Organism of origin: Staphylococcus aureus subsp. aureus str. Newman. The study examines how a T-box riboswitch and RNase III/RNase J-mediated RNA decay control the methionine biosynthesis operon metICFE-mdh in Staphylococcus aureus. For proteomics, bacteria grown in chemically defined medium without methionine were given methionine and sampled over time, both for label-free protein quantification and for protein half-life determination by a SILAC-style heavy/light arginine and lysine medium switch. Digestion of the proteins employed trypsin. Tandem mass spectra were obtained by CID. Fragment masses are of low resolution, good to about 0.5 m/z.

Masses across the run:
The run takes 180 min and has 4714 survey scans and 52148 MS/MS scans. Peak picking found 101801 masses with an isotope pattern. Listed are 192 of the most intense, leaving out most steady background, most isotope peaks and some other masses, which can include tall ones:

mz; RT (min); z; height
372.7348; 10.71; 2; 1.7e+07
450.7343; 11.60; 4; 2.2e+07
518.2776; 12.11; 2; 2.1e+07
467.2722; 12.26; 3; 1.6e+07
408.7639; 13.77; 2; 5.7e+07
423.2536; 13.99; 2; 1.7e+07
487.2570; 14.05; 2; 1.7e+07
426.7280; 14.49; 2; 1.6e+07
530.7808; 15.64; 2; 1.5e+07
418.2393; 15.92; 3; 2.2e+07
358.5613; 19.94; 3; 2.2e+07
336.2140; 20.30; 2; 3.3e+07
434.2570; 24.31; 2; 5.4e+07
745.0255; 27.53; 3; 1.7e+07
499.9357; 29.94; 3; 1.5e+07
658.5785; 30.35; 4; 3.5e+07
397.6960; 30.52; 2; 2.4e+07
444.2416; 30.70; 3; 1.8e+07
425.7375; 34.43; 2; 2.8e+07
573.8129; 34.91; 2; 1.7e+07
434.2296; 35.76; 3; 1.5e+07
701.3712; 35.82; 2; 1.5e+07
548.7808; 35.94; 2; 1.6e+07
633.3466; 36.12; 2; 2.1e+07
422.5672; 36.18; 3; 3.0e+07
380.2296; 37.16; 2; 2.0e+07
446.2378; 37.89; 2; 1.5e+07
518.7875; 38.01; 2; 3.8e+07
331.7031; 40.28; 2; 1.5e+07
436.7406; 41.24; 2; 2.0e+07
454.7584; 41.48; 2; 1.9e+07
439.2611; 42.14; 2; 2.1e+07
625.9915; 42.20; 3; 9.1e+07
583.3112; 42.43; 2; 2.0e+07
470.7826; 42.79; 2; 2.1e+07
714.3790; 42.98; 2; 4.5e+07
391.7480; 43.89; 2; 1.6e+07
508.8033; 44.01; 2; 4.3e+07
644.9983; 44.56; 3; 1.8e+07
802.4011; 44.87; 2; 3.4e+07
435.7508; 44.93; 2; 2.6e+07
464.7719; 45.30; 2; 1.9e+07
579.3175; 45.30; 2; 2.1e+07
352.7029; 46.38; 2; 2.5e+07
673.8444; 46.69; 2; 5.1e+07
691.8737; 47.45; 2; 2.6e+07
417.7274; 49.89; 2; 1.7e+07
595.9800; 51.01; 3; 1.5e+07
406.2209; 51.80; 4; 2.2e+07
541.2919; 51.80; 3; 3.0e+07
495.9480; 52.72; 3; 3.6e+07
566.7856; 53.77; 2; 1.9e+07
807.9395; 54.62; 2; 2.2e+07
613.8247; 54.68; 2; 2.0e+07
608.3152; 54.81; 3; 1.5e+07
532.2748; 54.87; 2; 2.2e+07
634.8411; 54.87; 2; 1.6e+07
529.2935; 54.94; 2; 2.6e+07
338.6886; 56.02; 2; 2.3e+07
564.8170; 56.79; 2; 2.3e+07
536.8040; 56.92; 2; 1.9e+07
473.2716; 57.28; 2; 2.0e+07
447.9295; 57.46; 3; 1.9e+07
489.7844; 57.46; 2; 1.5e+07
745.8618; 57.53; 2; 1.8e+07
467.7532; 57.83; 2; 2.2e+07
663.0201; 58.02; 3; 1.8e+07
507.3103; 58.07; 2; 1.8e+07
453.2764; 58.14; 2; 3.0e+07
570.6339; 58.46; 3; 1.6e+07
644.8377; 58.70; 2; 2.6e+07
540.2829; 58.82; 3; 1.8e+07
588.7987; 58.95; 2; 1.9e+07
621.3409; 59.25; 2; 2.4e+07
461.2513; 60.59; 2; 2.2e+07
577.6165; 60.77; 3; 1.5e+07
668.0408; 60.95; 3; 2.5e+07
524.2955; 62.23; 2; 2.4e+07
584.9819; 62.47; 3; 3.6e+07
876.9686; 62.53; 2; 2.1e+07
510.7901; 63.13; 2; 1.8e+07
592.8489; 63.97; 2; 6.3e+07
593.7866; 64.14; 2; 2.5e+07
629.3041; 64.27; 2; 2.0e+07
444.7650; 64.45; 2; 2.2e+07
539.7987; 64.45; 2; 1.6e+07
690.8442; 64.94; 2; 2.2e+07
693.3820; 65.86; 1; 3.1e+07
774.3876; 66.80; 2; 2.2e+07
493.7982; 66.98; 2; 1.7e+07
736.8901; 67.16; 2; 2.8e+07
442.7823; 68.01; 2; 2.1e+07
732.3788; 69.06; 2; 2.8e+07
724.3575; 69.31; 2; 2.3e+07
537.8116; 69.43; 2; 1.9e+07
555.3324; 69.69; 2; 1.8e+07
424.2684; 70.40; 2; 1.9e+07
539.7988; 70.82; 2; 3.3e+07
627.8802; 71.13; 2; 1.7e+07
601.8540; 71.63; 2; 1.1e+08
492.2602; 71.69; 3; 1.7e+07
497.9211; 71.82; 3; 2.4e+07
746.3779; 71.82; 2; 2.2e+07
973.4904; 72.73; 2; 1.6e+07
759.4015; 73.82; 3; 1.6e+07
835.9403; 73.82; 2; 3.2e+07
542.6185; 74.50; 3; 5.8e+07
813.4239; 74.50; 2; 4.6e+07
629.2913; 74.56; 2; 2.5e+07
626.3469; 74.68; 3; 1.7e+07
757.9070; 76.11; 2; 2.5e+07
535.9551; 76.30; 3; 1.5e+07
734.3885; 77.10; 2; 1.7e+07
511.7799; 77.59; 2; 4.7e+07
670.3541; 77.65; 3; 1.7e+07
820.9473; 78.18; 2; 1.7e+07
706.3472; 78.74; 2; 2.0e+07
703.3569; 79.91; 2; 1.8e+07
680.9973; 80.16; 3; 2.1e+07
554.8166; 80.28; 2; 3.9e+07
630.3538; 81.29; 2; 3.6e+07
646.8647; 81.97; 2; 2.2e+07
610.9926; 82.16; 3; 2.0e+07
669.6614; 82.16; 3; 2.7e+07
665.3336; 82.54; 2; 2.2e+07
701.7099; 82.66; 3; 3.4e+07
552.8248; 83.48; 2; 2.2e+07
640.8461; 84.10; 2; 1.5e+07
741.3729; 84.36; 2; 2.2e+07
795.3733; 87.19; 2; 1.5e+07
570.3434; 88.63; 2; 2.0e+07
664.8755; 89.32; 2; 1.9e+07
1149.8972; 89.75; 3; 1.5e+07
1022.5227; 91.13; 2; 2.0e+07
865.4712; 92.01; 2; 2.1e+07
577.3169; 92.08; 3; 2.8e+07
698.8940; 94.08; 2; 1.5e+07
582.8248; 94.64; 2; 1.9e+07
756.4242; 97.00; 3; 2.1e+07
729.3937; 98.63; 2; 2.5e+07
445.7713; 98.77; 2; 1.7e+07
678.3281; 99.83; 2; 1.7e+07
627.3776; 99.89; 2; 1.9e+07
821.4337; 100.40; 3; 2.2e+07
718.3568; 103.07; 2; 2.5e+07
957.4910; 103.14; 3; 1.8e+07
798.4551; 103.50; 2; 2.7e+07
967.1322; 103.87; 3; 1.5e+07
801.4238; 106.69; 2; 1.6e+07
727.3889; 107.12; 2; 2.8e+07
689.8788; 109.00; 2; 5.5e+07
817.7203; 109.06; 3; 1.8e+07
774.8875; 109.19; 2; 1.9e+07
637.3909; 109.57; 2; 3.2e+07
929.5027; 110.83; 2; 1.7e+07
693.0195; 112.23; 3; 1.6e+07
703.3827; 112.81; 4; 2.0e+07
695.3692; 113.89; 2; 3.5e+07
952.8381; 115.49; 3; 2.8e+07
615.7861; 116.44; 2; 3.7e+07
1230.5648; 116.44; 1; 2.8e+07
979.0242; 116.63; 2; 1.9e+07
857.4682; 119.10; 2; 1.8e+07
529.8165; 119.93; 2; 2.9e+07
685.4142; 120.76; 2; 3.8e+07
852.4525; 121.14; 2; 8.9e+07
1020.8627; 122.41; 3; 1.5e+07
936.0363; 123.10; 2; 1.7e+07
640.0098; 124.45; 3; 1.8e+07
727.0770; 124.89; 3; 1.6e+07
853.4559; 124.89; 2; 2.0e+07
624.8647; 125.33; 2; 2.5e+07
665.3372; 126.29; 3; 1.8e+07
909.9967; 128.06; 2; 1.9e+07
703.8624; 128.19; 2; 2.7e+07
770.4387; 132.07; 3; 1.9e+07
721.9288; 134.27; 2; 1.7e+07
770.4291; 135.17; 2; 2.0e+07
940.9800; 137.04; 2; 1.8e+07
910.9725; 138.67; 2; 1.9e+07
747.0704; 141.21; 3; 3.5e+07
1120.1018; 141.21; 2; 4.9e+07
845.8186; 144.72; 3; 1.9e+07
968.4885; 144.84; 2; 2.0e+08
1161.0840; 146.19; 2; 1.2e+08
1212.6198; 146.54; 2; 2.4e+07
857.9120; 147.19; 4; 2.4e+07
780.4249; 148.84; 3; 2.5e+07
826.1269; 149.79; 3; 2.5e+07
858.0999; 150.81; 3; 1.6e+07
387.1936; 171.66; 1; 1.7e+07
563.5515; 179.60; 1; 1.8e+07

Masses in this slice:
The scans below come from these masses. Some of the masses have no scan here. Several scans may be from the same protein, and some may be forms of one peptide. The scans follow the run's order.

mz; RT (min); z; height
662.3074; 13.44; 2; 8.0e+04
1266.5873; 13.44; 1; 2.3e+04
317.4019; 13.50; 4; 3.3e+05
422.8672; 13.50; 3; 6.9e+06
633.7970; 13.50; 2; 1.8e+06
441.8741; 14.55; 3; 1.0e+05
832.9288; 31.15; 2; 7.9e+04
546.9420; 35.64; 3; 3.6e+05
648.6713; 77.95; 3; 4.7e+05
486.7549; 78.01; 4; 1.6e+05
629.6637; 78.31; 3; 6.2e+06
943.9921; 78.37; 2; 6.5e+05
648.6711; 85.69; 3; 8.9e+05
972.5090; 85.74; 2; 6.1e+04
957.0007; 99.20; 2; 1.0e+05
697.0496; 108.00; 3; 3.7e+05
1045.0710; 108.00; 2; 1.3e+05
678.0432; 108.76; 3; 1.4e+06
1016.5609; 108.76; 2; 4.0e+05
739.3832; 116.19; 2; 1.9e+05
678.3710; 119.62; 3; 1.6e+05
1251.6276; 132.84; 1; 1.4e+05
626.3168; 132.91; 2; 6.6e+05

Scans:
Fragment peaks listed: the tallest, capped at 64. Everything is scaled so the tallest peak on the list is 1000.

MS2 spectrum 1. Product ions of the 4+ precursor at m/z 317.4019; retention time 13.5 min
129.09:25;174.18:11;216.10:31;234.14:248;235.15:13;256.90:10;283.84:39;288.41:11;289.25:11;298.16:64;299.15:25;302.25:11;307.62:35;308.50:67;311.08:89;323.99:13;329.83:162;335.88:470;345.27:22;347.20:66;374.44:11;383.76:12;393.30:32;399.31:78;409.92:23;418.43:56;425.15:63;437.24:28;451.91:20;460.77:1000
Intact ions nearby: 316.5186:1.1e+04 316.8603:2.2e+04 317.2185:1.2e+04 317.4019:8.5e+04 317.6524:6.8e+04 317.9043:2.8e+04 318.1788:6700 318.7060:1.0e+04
Peptide: AWHDHSDAISK
Estimated confidence: confident
Source protein: Alkyl hydroperoxide reductase C (ahpC, P0A0B5)
Ion assignments: 129.09 y1-H2O | 216.10 y2-H2O | 234.14 y2 | 311.08 y6^2+ | 347.20 y3 | 418.43 y4 | 425.15 b7^2+ | 460.77 b8^2+

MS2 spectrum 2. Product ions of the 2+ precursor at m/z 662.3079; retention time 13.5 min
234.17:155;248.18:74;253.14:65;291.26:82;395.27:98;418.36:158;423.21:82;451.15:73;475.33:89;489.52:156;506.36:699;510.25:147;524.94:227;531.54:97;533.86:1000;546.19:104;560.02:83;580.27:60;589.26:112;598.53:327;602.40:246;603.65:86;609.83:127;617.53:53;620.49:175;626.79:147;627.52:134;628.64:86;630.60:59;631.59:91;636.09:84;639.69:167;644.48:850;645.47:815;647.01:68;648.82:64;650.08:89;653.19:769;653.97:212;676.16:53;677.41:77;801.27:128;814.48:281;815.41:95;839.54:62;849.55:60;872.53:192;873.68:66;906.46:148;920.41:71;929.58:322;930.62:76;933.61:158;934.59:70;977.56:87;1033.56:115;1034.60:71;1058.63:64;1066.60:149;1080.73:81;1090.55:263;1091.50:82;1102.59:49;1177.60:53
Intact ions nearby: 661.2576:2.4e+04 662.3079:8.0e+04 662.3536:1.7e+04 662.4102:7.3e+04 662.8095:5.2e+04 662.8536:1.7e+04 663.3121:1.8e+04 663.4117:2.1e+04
Compared with scan 1, this peptide measures about 57.02 Da heavier. Shared peaks include scan 1's y2 and y4. Moved by the same mass, divided by the ion's charge: scan 1's b8^2+ to 489.52.
Peptide: AWHDH[Carbamidomethyl]SDAISK
Estimated confidence: possible
Also possible: AWHDHSD[Carbamidomethyl]AISK (unlikely)
Localization is not certain.
Source protein: Alkyl hydroperoxide reductase C (ahpC, P0A0B5), if the peptide is right
Ion assignments (first sequence): 234.17 y2 | 395.27 b3 | 418.36 y4 | 489.52 b8^2+ | 510.25 b4 | 533.86 y9^2+ | 602.40 y6-H2O | 620.49 y6 | 626.79 y10^2+ | 653.19 precursor-H2O^2+ | 814.48 y7 | 815.41 y7 13C | 906.46 b7 | 929.58 y8 | 930.62 y8 13C | 977.56 b8 | 1066.60 y9 | 1090.55 b9 | 1091.50 b9 13C | 1177.60 b10

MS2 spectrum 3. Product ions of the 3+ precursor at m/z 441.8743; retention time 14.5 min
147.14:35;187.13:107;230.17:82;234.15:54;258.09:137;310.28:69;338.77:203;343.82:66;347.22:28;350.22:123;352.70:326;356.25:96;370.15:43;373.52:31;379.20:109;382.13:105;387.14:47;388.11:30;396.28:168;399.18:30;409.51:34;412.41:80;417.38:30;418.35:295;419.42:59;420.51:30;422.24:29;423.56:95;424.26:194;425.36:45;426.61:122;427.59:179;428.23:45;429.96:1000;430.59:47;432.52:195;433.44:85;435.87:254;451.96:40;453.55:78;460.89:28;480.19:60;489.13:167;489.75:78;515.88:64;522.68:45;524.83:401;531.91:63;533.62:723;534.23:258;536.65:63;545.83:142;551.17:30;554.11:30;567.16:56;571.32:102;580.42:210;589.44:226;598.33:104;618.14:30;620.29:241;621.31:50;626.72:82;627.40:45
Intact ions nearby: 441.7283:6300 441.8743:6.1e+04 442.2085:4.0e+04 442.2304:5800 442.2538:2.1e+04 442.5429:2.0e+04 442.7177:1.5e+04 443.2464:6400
Peptide: AWH[Carbamidomethyl]DHSDAISK
Estimated confidence: unlikely
Also possible: [Carbamidomethyl]-AWHDHSDAISK (unlikely); AWHD[Carbamidomethyl]HSDAISK (unlikely)
Localization is not certain.
Source protein: Alkyl hydroperoxide reductase C (ahpC, P0A0B5), if the peptide is right
Ion assignments (first sequence): 147.14 y1 | 230.17 a2 | 234.15 y2 | 258.09 b2 | 347.22 y3 | 352.70 b5^2+ | 379.20 y7^2+ | 396.28 b6^2+ | 418.35 y4 | 419.42 y4 13C | 424.26 a3 | 489.13 b8^2+ | 524.83 y9-H2O^2+ | 533.62 y9^2+ | 545.83 b9^2+ | 567.16 b4 | 580.42 b10-H2O^2+ | 589.44 b10^2+ | 620.29 y6 | 621.31 y6 13C | 626.72 y10^2+

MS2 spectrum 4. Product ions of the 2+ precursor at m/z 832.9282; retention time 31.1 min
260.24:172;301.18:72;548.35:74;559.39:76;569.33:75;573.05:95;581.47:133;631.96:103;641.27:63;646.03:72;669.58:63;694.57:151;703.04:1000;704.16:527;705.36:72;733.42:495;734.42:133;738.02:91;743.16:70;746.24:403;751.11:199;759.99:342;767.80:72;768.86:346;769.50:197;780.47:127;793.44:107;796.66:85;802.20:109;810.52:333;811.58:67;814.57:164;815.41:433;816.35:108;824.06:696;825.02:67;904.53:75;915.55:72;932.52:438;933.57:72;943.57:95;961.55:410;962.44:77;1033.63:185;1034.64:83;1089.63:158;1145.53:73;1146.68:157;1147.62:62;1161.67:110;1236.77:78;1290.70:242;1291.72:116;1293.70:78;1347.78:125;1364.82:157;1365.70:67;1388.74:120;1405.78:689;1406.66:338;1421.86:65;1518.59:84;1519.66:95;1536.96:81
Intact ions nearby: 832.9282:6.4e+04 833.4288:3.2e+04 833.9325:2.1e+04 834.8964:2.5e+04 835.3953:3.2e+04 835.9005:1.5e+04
Peptide: unassigned

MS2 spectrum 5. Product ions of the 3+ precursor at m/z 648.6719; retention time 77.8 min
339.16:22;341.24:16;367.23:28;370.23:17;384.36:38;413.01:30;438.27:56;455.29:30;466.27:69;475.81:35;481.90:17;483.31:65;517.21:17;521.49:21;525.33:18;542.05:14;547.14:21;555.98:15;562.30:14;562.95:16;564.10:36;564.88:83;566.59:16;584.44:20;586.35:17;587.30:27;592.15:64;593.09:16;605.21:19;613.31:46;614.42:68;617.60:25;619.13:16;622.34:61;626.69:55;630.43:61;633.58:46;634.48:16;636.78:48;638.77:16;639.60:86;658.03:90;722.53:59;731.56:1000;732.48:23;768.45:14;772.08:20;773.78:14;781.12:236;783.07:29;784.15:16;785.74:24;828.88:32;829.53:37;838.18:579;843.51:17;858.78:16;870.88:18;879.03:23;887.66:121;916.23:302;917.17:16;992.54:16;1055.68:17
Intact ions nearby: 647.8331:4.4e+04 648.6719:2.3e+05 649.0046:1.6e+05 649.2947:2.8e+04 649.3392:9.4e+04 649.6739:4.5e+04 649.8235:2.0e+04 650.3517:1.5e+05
Peptide: LGVNVFSVSTDTHFVH[Carbamidomethyl]K
Estimated confidence: possible
Also possible: LGVNVFSVSTDTHFVHK[Carbamidomethyl] (unlikely)
Localization is not certain.
Source protein: Alkyl hydroperoxide reductase C (ahpC, P0A0B5), if the peptide is right
Ion assignments (first sequence): 367.23 b4-NH3 | 384.36 b4 | 466.27 b5-NH3 | 483.31 b5 | 521.49 y8^2+ | 564.88 y9^2+ | 587.30 y4 | 613.31 b6-NH3 | 614.42 y10^2+ | 630.43 b6 | 658.03 y11^2+ | 731.56 y12^2+ | 781.12 y13^2+ | 838.18 y14^2+ | 887.66 y15^2+ | 916.23 y16^2+

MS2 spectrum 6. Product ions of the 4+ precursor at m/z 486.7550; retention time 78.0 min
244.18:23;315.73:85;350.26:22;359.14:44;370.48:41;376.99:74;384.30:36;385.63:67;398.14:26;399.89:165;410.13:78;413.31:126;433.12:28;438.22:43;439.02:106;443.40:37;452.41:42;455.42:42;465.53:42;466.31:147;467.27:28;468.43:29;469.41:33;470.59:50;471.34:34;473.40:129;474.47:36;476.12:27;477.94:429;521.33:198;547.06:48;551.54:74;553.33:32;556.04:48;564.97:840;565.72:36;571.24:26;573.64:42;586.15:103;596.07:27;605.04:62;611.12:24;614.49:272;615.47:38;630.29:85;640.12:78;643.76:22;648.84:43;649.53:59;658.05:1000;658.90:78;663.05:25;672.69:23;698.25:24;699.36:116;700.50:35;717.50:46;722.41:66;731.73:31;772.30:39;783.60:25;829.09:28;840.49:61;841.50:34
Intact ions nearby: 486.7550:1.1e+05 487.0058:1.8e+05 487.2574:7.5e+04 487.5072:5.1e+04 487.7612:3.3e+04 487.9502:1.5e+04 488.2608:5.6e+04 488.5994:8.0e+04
Peptide: LGVNVFSVSTDTH[Carbamidomethyl]FVHK
Estimated confidence: unlikely
Also possible: LGVNVFSVSTDTHFVH[Carbamidomethyl]K (unlikely)
Localization is not certain.
Source protein: Alkyl hydroperoxide reductase C (ahpC, P0A0B5), if the peptide is right
Ion assignments (first sequence): 315.73 b6^2+ | 384.30 b4 | 399.89 b8-H2O^2+ | 413.31 y6^2+ | 439.02 y11^3+ | 466.31 b5-NH3 | 467.27 b5-NH3 13C | 521.33 y8^2+ or y13^3+ | 564.97 y9^2+ | 586.15 y15-H2O^3+ | 614.49 y10^2+ | 630.29 b6 | 658.05 y11^2+ | 717.50 b7

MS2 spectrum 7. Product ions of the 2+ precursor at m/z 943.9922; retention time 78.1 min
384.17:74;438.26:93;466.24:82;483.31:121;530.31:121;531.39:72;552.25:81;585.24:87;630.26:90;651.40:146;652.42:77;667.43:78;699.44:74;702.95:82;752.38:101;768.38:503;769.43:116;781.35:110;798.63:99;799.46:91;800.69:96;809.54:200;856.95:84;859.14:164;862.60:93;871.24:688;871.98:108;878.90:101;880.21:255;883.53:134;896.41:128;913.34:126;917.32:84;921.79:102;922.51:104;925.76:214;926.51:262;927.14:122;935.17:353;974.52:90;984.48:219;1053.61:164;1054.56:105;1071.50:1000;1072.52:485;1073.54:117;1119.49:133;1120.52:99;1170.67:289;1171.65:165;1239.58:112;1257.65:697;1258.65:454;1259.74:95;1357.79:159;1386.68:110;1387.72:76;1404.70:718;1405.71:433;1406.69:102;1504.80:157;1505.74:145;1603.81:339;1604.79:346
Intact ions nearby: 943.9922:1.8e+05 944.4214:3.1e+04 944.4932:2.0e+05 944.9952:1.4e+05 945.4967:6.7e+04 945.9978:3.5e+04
Peptide: LGVNVFSVSTDTHFVHK
Estimated confidence: confident
Source protein: Alkyl hydroperoxide reductase C (ahpC, P0A0B5)
Ion assignments: 384.17 b4 | 466.24 b5-NH3 | 483.31 b5 | 530.31 y4 | 630.26 b6 | 667.43 y5 | 699.44 b7-H2O | 702.95 y12^2+ | 752.38 y13^2+ | 768.38 y6 | 769.43 y6 13C | 809.54 y14^2+ | 859.14 y15^2+ | 871.24 b16^2+ | 883.53 y7 | 935.17 precursor-H2O^2+ | 984.48 y8 | 1071.50 y9 | 1072.52 y9 13C | 1119.49 b11 | 1120.52 b11 13C | 1170.67 y10 | 1171.65 y10 13C | 1257.65 y11 | 1258.65 y11 13C | 1357.79 b13 | 1386.68 y12-H2O | 1404.70 y12 | 1405.71 y12 13C | 1504.80 b14 | 1505.74 b14 13C | 1603.81 b15 | 1604.79 b15 13C

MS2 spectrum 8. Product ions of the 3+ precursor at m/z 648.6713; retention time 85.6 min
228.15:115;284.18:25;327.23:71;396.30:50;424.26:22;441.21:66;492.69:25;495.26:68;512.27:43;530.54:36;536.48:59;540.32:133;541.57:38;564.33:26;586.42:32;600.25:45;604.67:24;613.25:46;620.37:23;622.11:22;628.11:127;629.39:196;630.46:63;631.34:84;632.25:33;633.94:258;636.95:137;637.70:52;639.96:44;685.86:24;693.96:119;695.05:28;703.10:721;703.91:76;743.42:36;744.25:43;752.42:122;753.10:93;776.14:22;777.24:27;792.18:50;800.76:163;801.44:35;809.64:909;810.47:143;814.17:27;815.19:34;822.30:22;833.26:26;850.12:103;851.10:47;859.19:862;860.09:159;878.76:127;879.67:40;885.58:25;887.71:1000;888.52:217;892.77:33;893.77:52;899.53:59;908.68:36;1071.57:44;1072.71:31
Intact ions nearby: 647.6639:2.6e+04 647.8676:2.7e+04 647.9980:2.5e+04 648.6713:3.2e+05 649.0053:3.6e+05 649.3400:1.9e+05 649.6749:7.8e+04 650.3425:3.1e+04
Relative to scan 7, the neutral mass is about 57.02 Da heavier. Shared peaks include scan 7's y9, y12^2+, y13^2+, y14^2+ and y15^2+. Moved by the same mass, divided by the ion's charge: scan 7's b4 to 441.21, b5 to 540.32, b16^2+ to 899.53.
Peptide: [Carbamidomethyl]-LGVNVFSVSTDTHFVHK
Estimated confidence: probable
Source protein: Alkyl hydroperoxide reductase C (ahpC, P0A0B5)
Ion assignments: 228.15 b2 | 284.18 y2 | 327.23 b3 | 424.26 b4-NH3 | 441.21 b4 | 536.48 y9^2+ | 540.32 b5 | 629.39 y11^2+ | 693.96 y12-H2O^2+ | 703.10 y12^2+ | 752.42 y13^2+ | 800.76 y14-H2O^2+ or y14-NH3^2+ | 809.64 y14^2+ | 850.12 y15-H2O^2+ | 859.19 y15^2+ | 878.76 y16-H2O^2+ or y16-NH3^2+ | 887.71 y16^2+ | 899.53 b16^2+ | 1071.57 y9 | 1072.71 y9 13C

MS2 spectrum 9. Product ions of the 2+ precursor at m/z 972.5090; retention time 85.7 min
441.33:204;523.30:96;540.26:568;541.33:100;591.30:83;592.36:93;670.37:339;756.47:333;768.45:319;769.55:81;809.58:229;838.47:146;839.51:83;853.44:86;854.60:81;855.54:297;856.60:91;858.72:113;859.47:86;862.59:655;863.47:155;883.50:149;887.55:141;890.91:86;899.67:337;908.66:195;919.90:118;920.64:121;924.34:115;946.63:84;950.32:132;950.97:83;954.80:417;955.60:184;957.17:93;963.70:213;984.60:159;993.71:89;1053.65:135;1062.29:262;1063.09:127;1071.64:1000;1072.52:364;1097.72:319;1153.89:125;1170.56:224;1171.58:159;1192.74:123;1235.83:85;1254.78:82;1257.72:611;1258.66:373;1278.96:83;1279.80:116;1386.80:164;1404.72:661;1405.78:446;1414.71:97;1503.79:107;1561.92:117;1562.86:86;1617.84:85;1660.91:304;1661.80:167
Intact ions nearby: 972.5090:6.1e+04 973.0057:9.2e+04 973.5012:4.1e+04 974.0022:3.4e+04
Same neutral mass as scan 8, at another charge and at about the same time. The peaks in common include scan 8's b4, b5, b16^2+, y9, y14^2+ and y16^2+.
Peptide: [Carbamidomethyl]-LGVNVFSVSTDTHFVHK
Estimated confidence: likely
Source protein: Alkyl hydroperoxide reductase C (ahpC, P0A0B5), if the peptide is right
Ion assignments: 441.33 b4 | 523.30 b5-NH3 | 540.26 b5 | 541.33 b5 13C | 670.37 b6-NH3 | 756.47 b7-H2O | 768.45 y6 | 769.55 y6 13C | 809.58 y14^2+ | 855.54 b8-H2O | 856.60 b8-H2O 13C | 883.50 y7 | 887.55 y16^2+ | 899.67 b16^2+ | 963.70 precursor-H2O^2+ | 984.60 y8 | 1071.64 y9 | 1072.52 y9 13C | 1170.56 y10 | 1171.58 y10 13C | 1257.72 y11 | 1258.66 y11 13C | 1386.80 a13 or y12-H2O | 1404.72 y12 | 1405.78 y12 13C | 1414.71 b13 | 1503.79 y13 | 1561.92 b14 | 1562.86 b14 13C | 1617.84 y14 | 1660.91 b15 | 1661.80 b15 13C

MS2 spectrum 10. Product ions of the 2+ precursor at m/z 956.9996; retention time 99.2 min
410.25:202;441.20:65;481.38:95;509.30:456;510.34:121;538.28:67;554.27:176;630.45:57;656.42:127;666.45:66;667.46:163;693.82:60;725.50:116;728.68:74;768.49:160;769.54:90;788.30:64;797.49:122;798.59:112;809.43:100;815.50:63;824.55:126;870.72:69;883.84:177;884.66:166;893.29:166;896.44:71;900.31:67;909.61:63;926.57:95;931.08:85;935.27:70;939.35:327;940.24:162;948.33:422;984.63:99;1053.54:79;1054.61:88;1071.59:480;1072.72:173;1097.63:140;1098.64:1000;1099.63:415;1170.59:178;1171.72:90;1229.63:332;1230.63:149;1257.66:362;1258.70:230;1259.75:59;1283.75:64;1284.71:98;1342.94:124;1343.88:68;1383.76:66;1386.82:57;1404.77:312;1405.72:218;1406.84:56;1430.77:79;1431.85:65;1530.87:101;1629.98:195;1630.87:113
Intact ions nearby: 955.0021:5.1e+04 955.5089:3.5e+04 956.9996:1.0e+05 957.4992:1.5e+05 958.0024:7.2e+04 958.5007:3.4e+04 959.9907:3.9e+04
Compared with scan 7, this peptide measures about 26.01 Da heavier. Recurring here: scan 7's y5, y6, y8, y9, y10, y11, y12 and y14^2+. Shifted by that mass: scan 7's b4 to 410.25, b5 to 509.30, b6 to 656.42, b13 to 1383.76, b14 to 1530.87.
Peptide: [Delta:H(2)C(2)]-LGVNVFSVSTDTHFVHK
Estimated confidence: likely
Source protein: Alkyl hydroperoxide reductase C (ahpC, P0A0B5), if the peptide is right
Ion assignments: 410.25 b4 | 481.38 a5 | 509.30 b5 | 510.34 b5 13C | 656.42 b6 | 667.46 y5 | 725.50 b7-H2O | 768.49 y6 | 769.54 y6 13C | 809.43 y14^2+ | 815.50 b15^2+ | 824.55 b8-H2O | 948.33 precursor-H2O^2+ | 984.63 y8 | 1053.54 y9-H2O | 1054.61 y9-NH3 | 1071.59 y9 | 1072.72 y9 13C | 1170.59 y10 | 1171.72 y10 13C | 1229.63 b12-NH3 | 1230.63 b12-NH3 13C | 1257.66 y11 | 1258.70 y11 13C | 1383.76 b13 | 1386.82 y12-H2O | 1404.77 y12 | 1405.72 y12 13C | 1530.87 b14 | 1629.98 b15 | 1630.87 b15 13C

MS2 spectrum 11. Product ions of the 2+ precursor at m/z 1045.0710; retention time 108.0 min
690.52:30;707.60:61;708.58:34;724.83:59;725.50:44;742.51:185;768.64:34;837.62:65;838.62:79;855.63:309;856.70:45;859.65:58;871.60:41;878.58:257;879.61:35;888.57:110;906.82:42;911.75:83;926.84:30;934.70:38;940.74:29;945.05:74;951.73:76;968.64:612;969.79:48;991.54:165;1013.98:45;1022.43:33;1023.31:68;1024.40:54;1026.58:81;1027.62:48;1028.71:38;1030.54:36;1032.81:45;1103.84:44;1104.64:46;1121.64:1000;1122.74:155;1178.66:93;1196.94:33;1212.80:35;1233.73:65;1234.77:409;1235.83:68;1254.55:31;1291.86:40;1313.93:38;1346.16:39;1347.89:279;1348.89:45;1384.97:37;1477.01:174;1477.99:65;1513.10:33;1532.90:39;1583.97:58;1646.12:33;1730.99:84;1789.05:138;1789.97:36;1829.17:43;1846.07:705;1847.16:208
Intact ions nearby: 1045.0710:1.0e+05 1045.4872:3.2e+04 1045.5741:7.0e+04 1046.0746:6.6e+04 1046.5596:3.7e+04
Peptide: SLINK[Carbamidomethyl]EILPFTAQAFDPK
Estimated confidence: possible
Also possible: [Carbamidomethyl]-SLINKEILPFTAQAFDPK (unlikely)
Localization is not certain.
Source protein: Alkyl hydroperoxide reductase C (ahpC, P0A0B5), if the peptide is right
Ion assignments (first sequence): 725.50 b6-NH3 | 742.51 b6 | 837.62 b7-H2O | 838.62 b7-NH3 | 855.63 b7 | 856.70 b7 13C | 888.57 y15^2+ | 940.74 a8 | 951.73 b8-NH3 | 968.64 b8 | 969.79 b8 13C | 1104.64 y10-NH3 | 1121.64 y10 | 1122.74 y10 13C | 1212.80 b10 | 1234.77 y11 | 1235.83 y11 13C | 1313.93 b11 | 1347.89 y12 | 1348.89 y12 13C | 1384.97 b12 | 1477.01 y13 | 1477.99 y13 13C | 1583.97 b14 | 1730.99 b15 | 1829.17 b16-NH3 | 1846.07 b16 | 1847.16 b16 13C

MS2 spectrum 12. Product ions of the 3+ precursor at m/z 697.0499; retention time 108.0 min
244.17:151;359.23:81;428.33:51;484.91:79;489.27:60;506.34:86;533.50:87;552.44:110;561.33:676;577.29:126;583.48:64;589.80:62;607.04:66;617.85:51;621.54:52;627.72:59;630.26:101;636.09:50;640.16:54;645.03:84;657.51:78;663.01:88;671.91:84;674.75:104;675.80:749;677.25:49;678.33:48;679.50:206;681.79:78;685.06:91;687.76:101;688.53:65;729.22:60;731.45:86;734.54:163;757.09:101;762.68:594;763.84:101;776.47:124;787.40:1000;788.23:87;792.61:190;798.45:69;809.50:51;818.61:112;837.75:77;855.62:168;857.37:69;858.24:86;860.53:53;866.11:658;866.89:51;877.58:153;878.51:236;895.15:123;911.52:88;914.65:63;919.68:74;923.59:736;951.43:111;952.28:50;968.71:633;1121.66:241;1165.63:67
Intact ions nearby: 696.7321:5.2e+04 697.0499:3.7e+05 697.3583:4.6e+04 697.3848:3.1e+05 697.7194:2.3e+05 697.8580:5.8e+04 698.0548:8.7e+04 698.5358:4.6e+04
Peptide: [Carbamidomethyl]-SLINKEILPFTAQAFDPK
Estimated confidence: unlikely
Also possible: SLINK[Carbamidomethyl]EILPFTAQAFDPK (unlikely); SLINKE[Carbamidomethyl]ILPFTAQAFDPK (unlikely)
Localization is not certain.
Source protein: Alkyl hydroperoxide reductase C (ahpC, P0A0B5), if the peptide is right
Ion assignments (first sequence): 244.17 y2 | 359.23 y3 | 428.33 b7^2+ | 484.91 b8^2+ | 489.27 y4-NH3 | 506.34 y4 | 533.50 b9^2+ | 552.44 y10-H2O^2+ | 561.33 y10^2+ | 577.29 y5 | 607.04 b10^2+ | 617.85 y11^2+ | 657.51 b11^2+ | 674.75 y12^2+ | 757.09 b13^2+ | 776.47 y7 | 792.61 b14^2+ | 855.62 b7 | 866.11 b15^2+ | 877.58 y8 | 914.65 b16-H2O^2+ | 923.59 b16^2+ | 968.71 b8 | 1121.66 y10

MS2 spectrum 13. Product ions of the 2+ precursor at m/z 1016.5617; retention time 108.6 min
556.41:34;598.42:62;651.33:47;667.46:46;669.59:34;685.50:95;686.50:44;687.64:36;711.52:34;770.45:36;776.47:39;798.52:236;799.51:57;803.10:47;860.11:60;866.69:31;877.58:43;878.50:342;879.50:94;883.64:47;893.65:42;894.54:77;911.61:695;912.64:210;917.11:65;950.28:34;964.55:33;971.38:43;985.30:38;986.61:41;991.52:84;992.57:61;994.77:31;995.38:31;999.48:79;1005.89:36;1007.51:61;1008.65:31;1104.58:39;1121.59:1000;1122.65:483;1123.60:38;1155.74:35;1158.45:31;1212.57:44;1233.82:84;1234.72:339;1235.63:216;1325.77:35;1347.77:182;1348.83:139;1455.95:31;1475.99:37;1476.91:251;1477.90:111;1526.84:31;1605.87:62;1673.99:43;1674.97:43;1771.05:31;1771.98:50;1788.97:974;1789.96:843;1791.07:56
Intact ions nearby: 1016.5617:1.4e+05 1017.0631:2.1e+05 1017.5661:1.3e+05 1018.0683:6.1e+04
Peptide: SLINKEILPFTAQAFDPK
Estimated confidence: confident
Source protein: Alkyl hydroperoxide reductase C (ahpC, P0A0B5)
Ion assignments: 556.41 b5 | 667.46 b6-H2O | 685.50 b6 | 686.50 b6 13C | 770.45 a7 | 776.47 y7 | 798.52 b7 | 799.51 b7 13C | 803.10 y14^2+ | 860.11 y15^2+ | 877.58 y8 | 883.64 a8 | 893.65 b8-H2O | 894.54 b8-NH3 | 911.61 b8 | 912.64 b8 13C | 991.52 b9-NH3 | 992.57 b9-NH3 13C | 1104.58 y10-NH3 | 1121.59 y10 | 1122.65 y10 13C | 1155.74 b10 | 1234.72 y11 | 1235.63 y11 13C | 1347.77 y12 | 1348.83 y12 13C | 1455.95 b13 | 1476.91 y13 | 1477.90 y13 13C | 1526.84 b14 | 1673.99 b15 | 1674.97 b15 13C | 1771.05 b16-H2O | 1771.98 b16-NH3 | 1788.97 b16 | 1789.96 b16 13C

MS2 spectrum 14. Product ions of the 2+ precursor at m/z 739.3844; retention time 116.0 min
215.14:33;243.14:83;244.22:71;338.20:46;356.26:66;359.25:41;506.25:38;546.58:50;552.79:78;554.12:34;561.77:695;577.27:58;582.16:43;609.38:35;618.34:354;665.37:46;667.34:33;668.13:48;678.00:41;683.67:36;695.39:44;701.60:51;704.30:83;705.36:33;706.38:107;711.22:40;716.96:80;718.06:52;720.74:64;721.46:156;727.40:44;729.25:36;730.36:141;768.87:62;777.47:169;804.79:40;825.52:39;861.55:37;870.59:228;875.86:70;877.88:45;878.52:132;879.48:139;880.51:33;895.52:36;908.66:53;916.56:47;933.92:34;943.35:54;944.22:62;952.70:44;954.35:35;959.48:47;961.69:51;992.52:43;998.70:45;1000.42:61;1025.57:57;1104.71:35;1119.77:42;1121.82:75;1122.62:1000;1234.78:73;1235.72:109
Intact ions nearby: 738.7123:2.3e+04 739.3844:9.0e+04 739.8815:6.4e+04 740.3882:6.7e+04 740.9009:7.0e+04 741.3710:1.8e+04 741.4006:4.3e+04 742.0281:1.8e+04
Peptide: EILPFTAQ[Deamidated]AFDPK
Estimated confidence: confident
Source protein: Alkyl hydroperoxide reductase C (ahpC, P0A0B5)
Ion assignments: 215.14 a2 | 243.14 b2 | 244.22 y2 | 338.20 b3-H2O | 356.26 b3 | 359.25 y3 | 506.25 y4 | 561.77 y10^2+ | 577.27 y5 | 618.34 y11^2+ | 706.38 y6 | 730.36 precursor-H2O^2+ | 777.47 y7 | 861.55 y8-NH3 | 878.52 y8 | 1025.57 y9 | 1119.77 b10 | 1122.62 y10 | 1234.78 b11 | 1235.72 y11

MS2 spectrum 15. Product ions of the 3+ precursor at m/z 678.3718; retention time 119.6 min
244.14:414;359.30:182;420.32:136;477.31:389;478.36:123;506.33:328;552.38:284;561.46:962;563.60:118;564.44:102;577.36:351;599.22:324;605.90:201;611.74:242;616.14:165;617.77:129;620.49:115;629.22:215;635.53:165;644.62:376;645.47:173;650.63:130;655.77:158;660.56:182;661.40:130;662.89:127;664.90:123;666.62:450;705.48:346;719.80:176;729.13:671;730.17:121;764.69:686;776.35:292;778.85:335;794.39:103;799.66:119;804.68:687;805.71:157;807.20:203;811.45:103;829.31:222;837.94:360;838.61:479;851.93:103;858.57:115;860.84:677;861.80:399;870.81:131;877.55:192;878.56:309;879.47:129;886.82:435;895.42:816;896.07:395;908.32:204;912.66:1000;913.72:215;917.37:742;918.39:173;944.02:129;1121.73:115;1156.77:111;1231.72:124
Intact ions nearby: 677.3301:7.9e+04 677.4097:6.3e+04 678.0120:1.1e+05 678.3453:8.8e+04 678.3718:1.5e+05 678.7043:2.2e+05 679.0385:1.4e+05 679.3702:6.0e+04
Against scan 13, this peptide measures about 0.98 Da heavier. Recurring here: scan 13's y7, y8 and y10.
Peptide: SLIN[Deamidated]KEILPFTAQAFDPK
Estimated confidence: probable
Source protein: Alkyl hydroperoxide reductase C (ahpC, P0A0B5)
Ion assignments: 244.14 y2 | 359.30 y3 | 506.33 y4 | 561.46 y10^2+ | 577.36 y5 | 617.77 y11^2+ | 620.49 b11-H2O^2+ | 664.90 b12^2+ | 705.48 y6 | 729.13 b13^2+ | 764.69 b14^2+ | 776.35 y7 | 799.66 b7 | 837.94 b15^2+ | 860.84 y15^2+ | 877.55 y8 | 895.42 b16^2+ | 912.66 b8 | 913.72 b8 13C | 917.37 y16^2+ | 944.02 b17^2+ | 1121.73 y10 | 1156.77 b10

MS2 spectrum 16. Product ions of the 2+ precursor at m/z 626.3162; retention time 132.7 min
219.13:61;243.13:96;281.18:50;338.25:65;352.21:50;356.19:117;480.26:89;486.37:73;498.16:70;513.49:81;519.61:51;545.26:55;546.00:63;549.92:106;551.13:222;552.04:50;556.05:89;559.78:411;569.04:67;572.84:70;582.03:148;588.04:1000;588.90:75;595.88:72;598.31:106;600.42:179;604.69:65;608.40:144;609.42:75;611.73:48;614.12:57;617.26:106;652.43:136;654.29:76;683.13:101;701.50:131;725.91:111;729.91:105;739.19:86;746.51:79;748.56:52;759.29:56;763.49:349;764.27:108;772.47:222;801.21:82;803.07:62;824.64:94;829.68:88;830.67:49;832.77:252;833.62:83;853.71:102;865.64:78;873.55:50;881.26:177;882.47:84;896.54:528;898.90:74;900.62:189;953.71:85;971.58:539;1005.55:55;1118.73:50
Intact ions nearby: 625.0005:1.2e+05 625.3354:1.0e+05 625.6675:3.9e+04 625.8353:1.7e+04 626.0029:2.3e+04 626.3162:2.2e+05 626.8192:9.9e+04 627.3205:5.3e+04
Against scan 14, the neutral mass is about 226.14 Da lighter. The peaks in common include that scan's b2 and b3. Shifted by that mass: that scan's y6 to 480.26 (y4 here), y7 to 551.13 (y5 here), y8 to 652.43 (y6 here), y10 to 896.54 (y8 here).
Peptide: EILPFTAQAFD
Estimated confidence: confident
Source protein: Alkyl hydroperoxide reductase C (ahpC, P0A0B5)
Ion assignments: 243.13 b2 | 281.18 y2 | 338.25 b3-H2O | 352.21 y3 | 356.19 b3 | 480.26 y4 | 551.13 y5 | 552.04 y5 13C | 600.42 b5 | 617.26 precursor-H2O^2+ | 652.43 y6 | 701.50 b6 | 772.47 b7 | 896.54 y8 | 900.62 b8 | 953.71 b9-H2O | 971.58 b9 | 1118.73 b10

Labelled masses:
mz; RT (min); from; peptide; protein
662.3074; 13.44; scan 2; AWHDH[Carbamidomethyl]SDAISK (uncertain); ahpC, if the peptide is right
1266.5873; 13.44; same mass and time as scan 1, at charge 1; AWHDHSDAISK; ahpC
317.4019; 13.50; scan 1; AWHDHSDAISK; ahpC
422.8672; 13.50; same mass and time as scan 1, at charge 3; AWHDHSDAISK; ahpC
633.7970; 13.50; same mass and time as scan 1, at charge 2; AWHDHSDAISK; ahpC
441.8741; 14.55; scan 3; AWH[Carbamidomethyl]DHSDAISK (only a guess); ahpC, if the peptide is right
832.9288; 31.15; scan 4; unknown; -
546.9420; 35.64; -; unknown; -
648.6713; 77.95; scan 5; LGVNVFSVSTDTHFVH[Carbamidomethyl]K (uncertain); ahpC, if the peptide is right
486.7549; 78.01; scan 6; LGVNVFSVSTDTH[Carbamidomethyl]FVHK (only a guess); ahpC, if the peptide is right
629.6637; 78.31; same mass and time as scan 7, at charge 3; LGVNVFSVSTDTHFVHK; ahpC
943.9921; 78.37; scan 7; LGVNVFSVSTDTHFVHK; ahpC
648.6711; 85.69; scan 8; [Carbamidomethyl]-LGVNVFSVSTDTHFVHK; ahpC
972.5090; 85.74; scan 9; [Carbamidomethyl]-LGVNVFSVSTDTHFVHK (uncertain); ahpC, if the peptide is right
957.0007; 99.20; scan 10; [Delta:H(2)C(2)]-LGVNVFSVSTDTHFVHK (uncertain); ahpC, if the peptide is right
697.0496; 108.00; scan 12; [Carbamidomethyl]-SLINKEILPFTAQAFDPK (only a guess); ahpC, if the peptide is right
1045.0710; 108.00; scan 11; SLINK[Carbamidomethyl]EILPFTAQAFDPK (uncertain); ahpC, if the peptide is right
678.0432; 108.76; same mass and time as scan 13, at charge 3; SLINKEILPFTAQAFDPK; ahpC
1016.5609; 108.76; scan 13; SLINKEILPFTAQAFDPK; ahpC
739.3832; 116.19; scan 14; EILPFTAQ[Deamidated]AFDPK; ahpC
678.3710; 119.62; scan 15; SLIN[Deamidated]KEILPFTAQAFDPK; ahpC
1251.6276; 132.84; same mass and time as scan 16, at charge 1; EILPFTAQAFD; ahpC
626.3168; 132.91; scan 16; EILPFTAQAFD; ahpC

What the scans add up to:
- Scans 1, 7, 8, 13, 14, 15 and 16: 5 peptides of Alkyl hydroperoxide reductase C (ahpC, P0A0B5). These scans cover residues 2-19 and 66-93 of its 189 residues. Scans 2, 3, 5, 6, 9, 10, 11 and 12 may belong here too.